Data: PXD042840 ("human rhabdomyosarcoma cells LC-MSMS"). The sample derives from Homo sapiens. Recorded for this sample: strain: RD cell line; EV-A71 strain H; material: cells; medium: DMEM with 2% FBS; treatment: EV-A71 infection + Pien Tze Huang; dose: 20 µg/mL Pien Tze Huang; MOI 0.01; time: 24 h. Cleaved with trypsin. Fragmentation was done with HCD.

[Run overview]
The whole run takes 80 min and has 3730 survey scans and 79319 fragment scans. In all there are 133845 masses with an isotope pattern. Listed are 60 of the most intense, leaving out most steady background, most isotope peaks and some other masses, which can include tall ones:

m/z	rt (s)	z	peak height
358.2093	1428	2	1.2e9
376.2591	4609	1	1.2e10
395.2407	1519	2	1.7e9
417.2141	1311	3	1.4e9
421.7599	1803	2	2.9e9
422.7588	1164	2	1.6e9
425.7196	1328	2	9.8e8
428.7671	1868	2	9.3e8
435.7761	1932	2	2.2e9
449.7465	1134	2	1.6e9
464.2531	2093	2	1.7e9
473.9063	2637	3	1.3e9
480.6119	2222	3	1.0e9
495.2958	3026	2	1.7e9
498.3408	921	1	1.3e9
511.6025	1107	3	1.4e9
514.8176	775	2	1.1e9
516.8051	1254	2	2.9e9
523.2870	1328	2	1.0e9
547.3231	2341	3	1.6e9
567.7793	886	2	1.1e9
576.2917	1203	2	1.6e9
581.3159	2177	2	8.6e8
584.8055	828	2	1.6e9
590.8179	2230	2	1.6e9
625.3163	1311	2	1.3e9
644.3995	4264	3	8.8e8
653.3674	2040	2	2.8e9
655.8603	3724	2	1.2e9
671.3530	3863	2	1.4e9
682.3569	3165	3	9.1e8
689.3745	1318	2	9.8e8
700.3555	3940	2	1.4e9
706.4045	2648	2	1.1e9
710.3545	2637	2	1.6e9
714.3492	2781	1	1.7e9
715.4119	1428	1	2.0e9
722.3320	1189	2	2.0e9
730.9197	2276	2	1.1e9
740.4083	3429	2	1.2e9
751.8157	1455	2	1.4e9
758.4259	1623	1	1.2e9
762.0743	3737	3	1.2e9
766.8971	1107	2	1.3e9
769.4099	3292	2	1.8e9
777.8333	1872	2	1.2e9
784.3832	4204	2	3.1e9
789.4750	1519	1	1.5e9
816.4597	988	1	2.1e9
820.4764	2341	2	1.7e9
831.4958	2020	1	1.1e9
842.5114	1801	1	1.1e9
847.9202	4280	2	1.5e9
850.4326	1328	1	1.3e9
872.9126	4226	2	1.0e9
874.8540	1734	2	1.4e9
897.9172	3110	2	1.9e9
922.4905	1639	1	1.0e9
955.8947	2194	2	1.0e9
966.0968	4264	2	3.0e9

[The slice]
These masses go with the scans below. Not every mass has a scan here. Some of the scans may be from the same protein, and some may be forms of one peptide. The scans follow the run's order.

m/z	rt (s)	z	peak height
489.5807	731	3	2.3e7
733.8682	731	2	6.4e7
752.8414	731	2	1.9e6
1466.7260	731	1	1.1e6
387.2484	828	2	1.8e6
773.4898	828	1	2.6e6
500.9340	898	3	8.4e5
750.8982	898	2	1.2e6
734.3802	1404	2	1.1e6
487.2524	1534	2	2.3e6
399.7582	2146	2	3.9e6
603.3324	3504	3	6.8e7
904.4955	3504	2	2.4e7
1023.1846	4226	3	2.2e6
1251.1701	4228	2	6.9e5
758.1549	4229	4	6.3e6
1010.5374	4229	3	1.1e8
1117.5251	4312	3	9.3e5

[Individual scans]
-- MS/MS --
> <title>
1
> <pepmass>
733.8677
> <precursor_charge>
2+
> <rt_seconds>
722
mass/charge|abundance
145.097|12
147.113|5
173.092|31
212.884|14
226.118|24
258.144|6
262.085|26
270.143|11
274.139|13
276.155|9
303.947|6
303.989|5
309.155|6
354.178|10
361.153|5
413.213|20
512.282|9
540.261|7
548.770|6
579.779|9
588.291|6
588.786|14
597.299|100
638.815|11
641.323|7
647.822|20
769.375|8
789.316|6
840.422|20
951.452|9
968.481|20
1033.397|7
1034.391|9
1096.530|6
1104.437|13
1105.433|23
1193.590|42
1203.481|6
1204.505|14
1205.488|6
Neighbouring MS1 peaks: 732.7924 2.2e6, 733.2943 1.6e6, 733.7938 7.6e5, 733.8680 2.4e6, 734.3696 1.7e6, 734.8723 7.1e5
Ion assignments:
| m/z | ion |
|---|---|
| 145.097 | a2 |
| 147.113 | y1 |
| 173.092 | b2 |
| 226.118 | int PQ |
| 258.144 | y2-H2O |
| 270.143 | int ATP |
| 274.139 | b3 |
| 276.155 | y2 |
| 354.178 | int PQQ |
| 413.213 | y3 |
| 512.282 | y4 |
| 540.261 | y9-NH3(2+) |
| 548.770 | y9(2+) |
| 588.291 | y10-H2O(2+) |
| 588.786 | y10-NH3(2+) |
| 597.299 | y10(2+) |
| 638.815 | y11-H2O(2+) |
| 641.323 | y5 |
| 647.822 | y11(2+) |
| 769.375 | y6 |
| 840.422 | y7 |
| 951.452 | y8-NH3 |
| 968.481 | y8 |
| 1096.530 | y9 |
| 1193.590 | y10 |
Candidate sequences:
  TATPQQAQEVHEK, probability 0.99
From: Triosephosphate isomerase (TPI1, P60174)

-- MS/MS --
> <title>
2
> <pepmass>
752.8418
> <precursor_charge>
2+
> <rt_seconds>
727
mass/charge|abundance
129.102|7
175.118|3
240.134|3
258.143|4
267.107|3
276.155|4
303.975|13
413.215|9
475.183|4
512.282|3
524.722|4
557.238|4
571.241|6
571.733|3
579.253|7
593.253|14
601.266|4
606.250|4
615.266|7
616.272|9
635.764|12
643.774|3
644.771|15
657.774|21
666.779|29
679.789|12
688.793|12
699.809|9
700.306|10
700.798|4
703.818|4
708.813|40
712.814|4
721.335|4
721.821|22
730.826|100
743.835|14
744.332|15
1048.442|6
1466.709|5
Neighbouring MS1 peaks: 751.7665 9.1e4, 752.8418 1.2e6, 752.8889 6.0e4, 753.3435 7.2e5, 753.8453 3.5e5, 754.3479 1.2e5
Ion assignments:
| m/z | ion |
|---|---|
| 129.102 | y1-H2O |
| 258.143 | y2-H2O |
| 276.155 | y2 |
| 413.215 | y3 |
| 512.282 | y4 |
| 615.266 | b11(2+) |
| 616.272 | y10(2+) |
| 679.789 | b12(2+) |
| 743.835 | parent-H2O(2+) |
| 744.332 | parent-NH3(2+) |
Candidate sequences:
  TATPQQAQEVHEK, carrying a calcium ion in place of two protons (+37.947 Da) at an undetermined site, probability 0.40
From: Triosephosphate isomerase (TPI1, P60174), if the peptide is right

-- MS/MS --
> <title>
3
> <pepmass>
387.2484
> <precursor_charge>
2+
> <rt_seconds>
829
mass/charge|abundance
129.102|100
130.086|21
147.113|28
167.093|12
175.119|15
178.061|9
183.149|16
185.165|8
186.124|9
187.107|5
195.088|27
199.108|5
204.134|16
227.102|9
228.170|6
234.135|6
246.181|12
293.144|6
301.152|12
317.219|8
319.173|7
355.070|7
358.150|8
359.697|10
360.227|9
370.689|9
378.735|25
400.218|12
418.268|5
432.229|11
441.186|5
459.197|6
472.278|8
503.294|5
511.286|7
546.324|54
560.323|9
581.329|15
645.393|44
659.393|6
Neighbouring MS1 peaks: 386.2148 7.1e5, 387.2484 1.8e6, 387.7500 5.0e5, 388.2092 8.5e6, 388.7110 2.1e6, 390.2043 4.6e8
Ion assignments:
| m/z | ion |
|---|---|
| 129.102 | y1-H2O |
| 130.086 | y1-NH3 |
| 147.113 | y1 |
| 228.170 | b2 |
| 246.181 | y2 |
| 301.152 | int SVN |
| 360.227 | y3 |
| 378.735 | parent-NH3(2+) |
| 400.218 | int VSVN |
| 511.286 | b5-NH3 |
| 546.324 | y5 |
| 645.393 | y6 |
Candidate sequences:
  KVSVNVK, probability 0.99
From: Caveolae-associated protein 1 (CAVIN1, Q6NZI2)

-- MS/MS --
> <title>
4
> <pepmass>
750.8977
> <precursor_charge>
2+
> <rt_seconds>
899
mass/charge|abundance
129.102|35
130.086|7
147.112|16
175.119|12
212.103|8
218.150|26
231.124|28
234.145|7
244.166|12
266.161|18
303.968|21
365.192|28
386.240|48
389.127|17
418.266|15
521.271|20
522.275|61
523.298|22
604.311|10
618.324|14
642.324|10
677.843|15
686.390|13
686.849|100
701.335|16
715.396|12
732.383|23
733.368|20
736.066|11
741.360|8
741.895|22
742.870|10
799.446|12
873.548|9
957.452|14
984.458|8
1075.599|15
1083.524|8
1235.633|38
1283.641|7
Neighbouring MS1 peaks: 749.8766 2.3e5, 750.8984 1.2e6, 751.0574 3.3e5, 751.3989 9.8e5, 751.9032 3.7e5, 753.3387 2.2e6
Ion assignments:
| m/z | ion |
|---|---|
| 129.102 | y1-H2O |
| 130.086 | y1-NH3 |
| 147.112 | y1 |
| 218.150 | y2 |
| 266.161 | b2 |
| 418.266 | y4 |
| 618.324 | y11(2+) |
| 642.324 | b11(2+) |
| 677.843 | b12(2+) |
| 686.849 | y12(2+) |
| 741.895 | parent-H2O(2+) |
| 873.548 | y8 |
| 984.458 | b8 |
| 1075.599 | y10 |
| 1083.524 | b9 |
| 1235.633 | y11 |
| 1283.641 | b11 |
Candidate sequences:
  KHC(cam)SDKEVVSLAK, probability 0.99
From: Transcription elongation factor A protein 3 (TCEA3, O75764)

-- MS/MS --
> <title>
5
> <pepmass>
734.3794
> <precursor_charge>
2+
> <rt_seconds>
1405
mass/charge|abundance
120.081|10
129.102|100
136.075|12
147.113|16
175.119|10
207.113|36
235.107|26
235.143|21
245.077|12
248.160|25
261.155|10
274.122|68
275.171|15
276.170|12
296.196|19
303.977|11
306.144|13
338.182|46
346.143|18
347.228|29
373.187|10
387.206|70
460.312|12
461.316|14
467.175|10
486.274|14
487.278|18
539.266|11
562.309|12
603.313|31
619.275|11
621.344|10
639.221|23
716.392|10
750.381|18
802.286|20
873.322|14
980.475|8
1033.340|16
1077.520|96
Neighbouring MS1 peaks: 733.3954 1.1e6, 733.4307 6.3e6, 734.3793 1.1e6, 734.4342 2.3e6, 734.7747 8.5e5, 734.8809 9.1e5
Ion assignments:
| m/z | ion |
|---|---|
| 136.075 | imm. Y |
| 175.119 | y1 |
| 235.143 | a2 |
| 338.182 | y2 |
| 539.266 | y9(2+) |
| 603.313 | y10(2+) |
| 750.381 | y6 |
| 980.475 | y8 |
| 1077.520 | y9 |
Candidate sequences:
  YVKPTEPVTDYR, probability 0.99
From: RNA exonuclease 4 (REXO4, Q9GZR2)
Apparently also in the isolation window: SFAEC(cam)AYGDC(cam)C(cam)K [z=2] - y1 147.113, b2 235.107, b3 306.144, y3 467.175, y5 639.221, y6 802.286, y7 873.322

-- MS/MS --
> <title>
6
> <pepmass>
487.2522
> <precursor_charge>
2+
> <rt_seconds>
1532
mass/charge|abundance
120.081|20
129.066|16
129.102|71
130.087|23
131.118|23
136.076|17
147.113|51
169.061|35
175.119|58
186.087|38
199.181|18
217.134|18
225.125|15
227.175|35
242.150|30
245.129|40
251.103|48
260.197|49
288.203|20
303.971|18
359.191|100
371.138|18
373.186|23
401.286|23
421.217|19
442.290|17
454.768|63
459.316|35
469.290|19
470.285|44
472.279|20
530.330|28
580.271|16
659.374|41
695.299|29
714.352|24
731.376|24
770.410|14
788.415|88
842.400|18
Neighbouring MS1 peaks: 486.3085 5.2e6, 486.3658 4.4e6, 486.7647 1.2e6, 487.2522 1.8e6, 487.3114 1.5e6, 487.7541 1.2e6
Ion assignments:
| m/z | ion |
|---|---|
| 169.061 | b2-NH3 |
| 175.119 | y1 |
| 186.087 | b2 |
| 288.203 | y2 |
| 401.286 | y3 |
| 530.330 | y4 |
| 659.374 | y5 |
| 770.410 | y6-H2O |
| 788.415 | y6 |
Candidate sequences:
  GQEEELLR, probability 0.99
From: Transcription elongation factor A protein 3 (TCEA3, O75764)

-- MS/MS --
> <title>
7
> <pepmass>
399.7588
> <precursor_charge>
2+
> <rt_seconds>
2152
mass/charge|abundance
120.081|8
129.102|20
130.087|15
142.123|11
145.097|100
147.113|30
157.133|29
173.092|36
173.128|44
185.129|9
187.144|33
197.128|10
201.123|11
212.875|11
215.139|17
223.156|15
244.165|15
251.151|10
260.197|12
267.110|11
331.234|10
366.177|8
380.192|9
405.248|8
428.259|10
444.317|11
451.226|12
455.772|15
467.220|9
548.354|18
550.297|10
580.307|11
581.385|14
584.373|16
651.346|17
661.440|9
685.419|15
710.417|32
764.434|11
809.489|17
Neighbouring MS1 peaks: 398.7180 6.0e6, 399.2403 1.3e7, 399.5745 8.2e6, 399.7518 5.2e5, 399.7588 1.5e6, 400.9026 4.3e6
Ion assignments:
| m/z | ion |
|---|---|
| 129.102 | y1-H2O |
| 130.087 | y1-NH3 |
| 147.113 | y1 |
| 187.144 | a2 |
| 197.128 | b2-H2O |
| 215.139 | b2 |
| 244.165 | y2 |
| 584.373 | y5 |
| 685.419 | y6 |
Candidate sequences:
  LTLLNPK, probability 0.65
From: ATP-citrate synthase (ACLY, P53396), if the peptide is right

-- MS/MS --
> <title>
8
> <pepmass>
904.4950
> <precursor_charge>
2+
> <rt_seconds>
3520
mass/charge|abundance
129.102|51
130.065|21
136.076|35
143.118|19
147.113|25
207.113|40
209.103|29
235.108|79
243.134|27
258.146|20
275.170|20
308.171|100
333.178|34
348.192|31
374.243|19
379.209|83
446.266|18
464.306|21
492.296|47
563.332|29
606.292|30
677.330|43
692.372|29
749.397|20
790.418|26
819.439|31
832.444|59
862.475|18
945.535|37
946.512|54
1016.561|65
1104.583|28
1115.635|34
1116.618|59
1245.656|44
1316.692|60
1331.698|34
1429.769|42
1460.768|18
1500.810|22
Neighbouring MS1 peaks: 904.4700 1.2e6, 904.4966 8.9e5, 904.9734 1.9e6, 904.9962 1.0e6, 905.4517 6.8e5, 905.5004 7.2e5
Ion assignments:
| m/z | ion |
|---|---|
| 129.102 | y1-H2O |
| 143.118 | a2 |
| 147.113 | y1 |
| 209.103 | int AH |
| 258.146 | y2-H2O |
| 308.171 | b3 |
| 333.178 | y3 |
| 379.209 | b4 |
| 446.266 | y4 |
| 492.296 | b5 |
| 563.332 | b6 |
| 606.292 | y5 |
| 677.330 | y6 |
| 692.372 | b7 |
| 749.397 | b8 |
| 790.418 | y7 |
| 819.439 | y16(2+) |
| 862.475 | b9 |
| 946.512 | y9 |
| 1116.618 | y11 |
| 1245.656 | y12 |
| 1316.692 | y13 |
| 1429.769 | y14 |
| 1500.810 | y15 |
Candidate sequences:
  VAHALAEGLGVIAC(cam)IGEK, probability 0.99
From: Triosephosphate isomerase (TPI1, P60174)

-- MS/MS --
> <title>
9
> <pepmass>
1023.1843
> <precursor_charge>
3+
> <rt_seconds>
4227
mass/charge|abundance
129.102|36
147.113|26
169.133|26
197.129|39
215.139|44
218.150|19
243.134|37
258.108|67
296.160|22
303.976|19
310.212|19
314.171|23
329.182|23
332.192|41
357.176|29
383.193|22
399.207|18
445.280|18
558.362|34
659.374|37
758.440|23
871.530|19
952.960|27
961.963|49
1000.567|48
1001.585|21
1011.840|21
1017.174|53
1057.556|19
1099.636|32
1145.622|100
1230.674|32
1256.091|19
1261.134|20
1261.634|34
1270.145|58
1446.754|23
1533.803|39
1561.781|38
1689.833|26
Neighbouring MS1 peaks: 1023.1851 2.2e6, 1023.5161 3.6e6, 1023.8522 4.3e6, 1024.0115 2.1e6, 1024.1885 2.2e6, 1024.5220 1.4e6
Ion assignments:
| m/z | ion |
|---|---|
| 129.102 | y1-H2O |
| 147.113 | y1 |
| 215.139 | a2 |
| 218.150 | y2 |
| 243.134 | b2 |
| 296.160 | b3-H2O |
| 314.171 | b3 |
| 329.182 | int GASL |
| 332.192 | y3 |
| 383.193 | b4-H2O |
| 445.280 | y4 |
| 558.362 | y5 |
| 952.960 | b19-H2O(2+) |
| 961.963 | b19(2+) |
| 1000.567 | y19-H2O(2+) |
| 1017.174 | parent-H2O(3+) |
| 1145.622 | y10 |
| 1261.134 | y24-H2O(2+) |
| 1261.634 | y24-NH3(2+) |
| 1270.145 | y24(2+) |
Candidate sequences:
  ELASQPDVDGFLVGGASLKPEFVDIINAK with a calcium ion in place of two protons (+37.947 Da) (unlocalised), probability 0.40
From: Triosephosphate isomerase (TPI1, P60174), if the peptide is right

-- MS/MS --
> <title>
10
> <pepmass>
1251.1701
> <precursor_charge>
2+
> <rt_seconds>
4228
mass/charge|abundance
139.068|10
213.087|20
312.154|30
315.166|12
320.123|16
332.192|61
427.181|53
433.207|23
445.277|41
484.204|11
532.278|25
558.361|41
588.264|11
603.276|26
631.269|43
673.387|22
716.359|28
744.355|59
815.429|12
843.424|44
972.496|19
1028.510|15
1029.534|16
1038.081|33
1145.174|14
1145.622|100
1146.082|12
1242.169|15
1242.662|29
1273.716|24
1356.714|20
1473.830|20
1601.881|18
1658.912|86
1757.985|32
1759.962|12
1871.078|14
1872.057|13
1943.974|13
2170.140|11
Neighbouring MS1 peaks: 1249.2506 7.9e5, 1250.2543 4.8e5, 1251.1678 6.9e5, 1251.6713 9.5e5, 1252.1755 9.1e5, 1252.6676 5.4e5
Ion assignments:
| m/z | ion |
|---|---|
| 213.087 | b2 |
| 312.154 | b3 |
| 315.166 | y3-NH3 |
| 320.123 | int DGF |
| 332.192 | y3 |
| 427.181 | b4 |
| 433.207 | int DGFL |
| 445.277 | y4 |
| 484.204 | b5 |
| 558.361 | y5 |
| 588.264 | int PEFVD |
| 603.276 | a6 |
| 631.269 | b6 |
| 673.387 | y6 |
| 716.359 | a7 |
| 744.355 | b7 |
| 815.429 | a8 |
| 843.424 | b8 |
| 972.496 | b19(2+) |
| 1028.510 | b11 |
| 1038.081 | y20(2+) |
| 1145.622 | y10 |
| 1242.169 | parent-H2O(2+) |
| 1242.662 | parent-NH3(2+) |
| 1273.716 | y11 |
| 1356.714 | b14 |
| 1473.830 | y13 |
| 1601.881 | y15 |
| 1658.912 | y16 |
| 1757.985 | y17 |
| 1871.078 | y18 |
| 1943.974 | b19 |
| 2170.140 | b21 |
Candidate sequences:
  PDVDGFLVGGASLKPEFVDIINAK, probability 0.99
From: Triosephosphate isomerase (TPI1, P60174)

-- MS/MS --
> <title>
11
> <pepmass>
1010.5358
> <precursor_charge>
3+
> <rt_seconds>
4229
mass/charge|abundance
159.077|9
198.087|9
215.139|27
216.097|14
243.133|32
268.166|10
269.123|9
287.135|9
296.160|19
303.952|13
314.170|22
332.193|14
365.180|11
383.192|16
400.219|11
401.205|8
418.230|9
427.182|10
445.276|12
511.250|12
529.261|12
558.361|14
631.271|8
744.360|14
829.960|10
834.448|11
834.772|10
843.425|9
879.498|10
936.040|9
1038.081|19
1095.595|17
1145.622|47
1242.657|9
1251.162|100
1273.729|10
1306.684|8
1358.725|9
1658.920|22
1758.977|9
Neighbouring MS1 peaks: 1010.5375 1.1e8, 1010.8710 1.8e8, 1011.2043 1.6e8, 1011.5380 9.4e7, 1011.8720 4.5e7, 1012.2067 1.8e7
Against scan 10, the neutral mass is about 528.26 Da heavier. Shared peaks include that scan's y3, y4, y5, y10, y11, y16 and y20(2+).
Ion assignments:
| m/z | ion |
|---|---|
| 159.077 | int AS |
| 198.087 | int SQ-H2O |
| 215.139 | a2 |
| 216.097 | int SQ |
| 243.133 | b2 |
| 269.123 | int ASQ-H2O |
| 287.135 | int ASQ |
| 296.160 | b3-H2O |
| 314.170 | b3 |
| 332.193 | y3 |
| 383.192 | b4-H2O |
| 400.219 | int LASQ |
| 401.205 | b4 |
| 427.182 | int PDVD |
| 445.276 | y4 |
| 511.250 | b5-H2O |
| 529.261 | b5 |
| 558.361 | y5 |
| 631.271 | int PDVDGF |
| 829.960 | y16(2+) |
| 879.498 | y17(2+) |
| 936.040 | y18(2+) |
| 1038.081 | y20(2+) |
| 1095.595 | y21(2+) |
| 1145.622 | y10 |
| 1242.657 | y24-NH3(2+) |
| 1251.162 | y24(2+) |
| 1273.729 | y11 |
| 1306.684 | y25-NH3(2+) |
| 1358.725 | y26(2+) |
| 1658.920 | y16 |
Candidate sequences:
  ELASQPDVDGFLVGGASLKPEFVDIINAK, probability 0.99
From: Triosephosphate isomerase (TPI1, P60174)

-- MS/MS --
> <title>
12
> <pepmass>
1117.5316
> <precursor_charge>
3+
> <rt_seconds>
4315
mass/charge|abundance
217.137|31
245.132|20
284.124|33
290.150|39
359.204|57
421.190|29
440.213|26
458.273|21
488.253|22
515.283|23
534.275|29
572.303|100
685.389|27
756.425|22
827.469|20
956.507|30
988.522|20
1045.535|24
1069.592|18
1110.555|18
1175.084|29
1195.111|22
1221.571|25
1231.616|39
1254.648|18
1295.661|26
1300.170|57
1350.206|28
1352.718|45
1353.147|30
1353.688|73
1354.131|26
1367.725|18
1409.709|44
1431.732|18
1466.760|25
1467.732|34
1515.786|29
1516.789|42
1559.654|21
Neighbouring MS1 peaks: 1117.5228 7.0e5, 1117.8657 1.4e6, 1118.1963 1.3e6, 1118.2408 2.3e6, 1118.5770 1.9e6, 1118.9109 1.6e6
Ion assignments:
| m/z | ion |
|---|---|
| 284.124 | int DPA |
| 440.213 | b5 |
| 515.283 | y5 |
| 572.303 | y6 |
| 685.389 | y7 |
| 756.425 | y8 |
| 827.469 | y9 |
| 956.507 | y10 |
| 1069.592 | y11 |
| 1221.571 | b12 |
| 1352.718 | y14 |
| 1467.732 | y15 |
Candidate sequences:
  EAAPAPPTEEDIWFDDVDPADIEAAIGPEAAK, probability 0.90
From: RNA exonuclease 4 (REXO4, Q9GZR2)
Apparently also in the isolation window: MITAAYVPLPTYHNLFPDSMTATQLLVPSR [z=3] - b2 245.132, y3 359.204, y4 458.273, b5 488.253, y14 1515.786

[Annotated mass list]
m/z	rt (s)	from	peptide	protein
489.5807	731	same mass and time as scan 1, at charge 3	TATPQQAQEVHEK	TPI1
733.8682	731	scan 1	TATPQQAQEVHEK	TPI1
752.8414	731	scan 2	TATPQQAQEVHEK and a calcium ion in place of two protons (+37.947 Da), position not fixed by the fragments (only a guess)	TPI1, if the peptide is right
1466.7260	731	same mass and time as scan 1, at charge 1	TATPQQAQEVHEK	TPI1
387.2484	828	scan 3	KVSVNVK	CAVIN1
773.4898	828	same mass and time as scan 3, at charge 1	KVSVNVK	CAVIN1
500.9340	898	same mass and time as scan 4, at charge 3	KHC(cam)SDKEVVSLAK	TCEA3
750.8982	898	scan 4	KHC(cam)SDKEVVSLAK	TCEA3
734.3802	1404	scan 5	YVKPTEPVTDYR	REXO4
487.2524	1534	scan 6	GQEEELLR	TCEA3
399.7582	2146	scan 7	LTLLNPK (uncertain)	ACLY, if the peptide is right
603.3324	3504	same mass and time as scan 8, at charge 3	VAHALAEGLGVIAC(cam)IGEK	TPI1
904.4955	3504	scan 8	VAHALAEGLGVIAC(cam)IGEK	TPI1
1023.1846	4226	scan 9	ELASQPDVDGFLVGGASLKPEFVDIINAK and a calcium ion in place of two protons (+37.947 Da), position not fixed by the fragments (only a guess)	TPI1, if the peptide is right
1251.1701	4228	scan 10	PDVDGFLVGGASLKPEFVDIINAK	TPI1
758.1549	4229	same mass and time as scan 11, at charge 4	ELASQPDVDGFLVGGASLKPEFVDIINAK	TPI1
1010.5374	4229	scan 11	ELASQPDVDGFLVGGASLKPEFVDIINAK	TPI1
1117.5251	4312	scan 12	EAAPAPPTEEDIWFDDVDPADIEAAIGPEAAK	REXO4

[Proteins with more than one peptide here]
- Scans 1, 8, 10 and 11: 4 peptides of Triosephosphate isomerase (TPI1, P60174). These scans cover residues 114-131, 176-188 and 220-248 of its 249 residues. Scans 2 and 9 may belong here too.
- Scans 4 and 6: 2 peptides of Transcription elongation factor A protein 3 (TCEA3, O75764). These scans cover residues 2-9 and 57-69 of its 348 residues.
- Scans 5 and 12: 2 peptides of RNA exonuclease 4 (REXO4, Q9GZR2). These scans cover residues 183-214 and 279-290 of its 422 residues.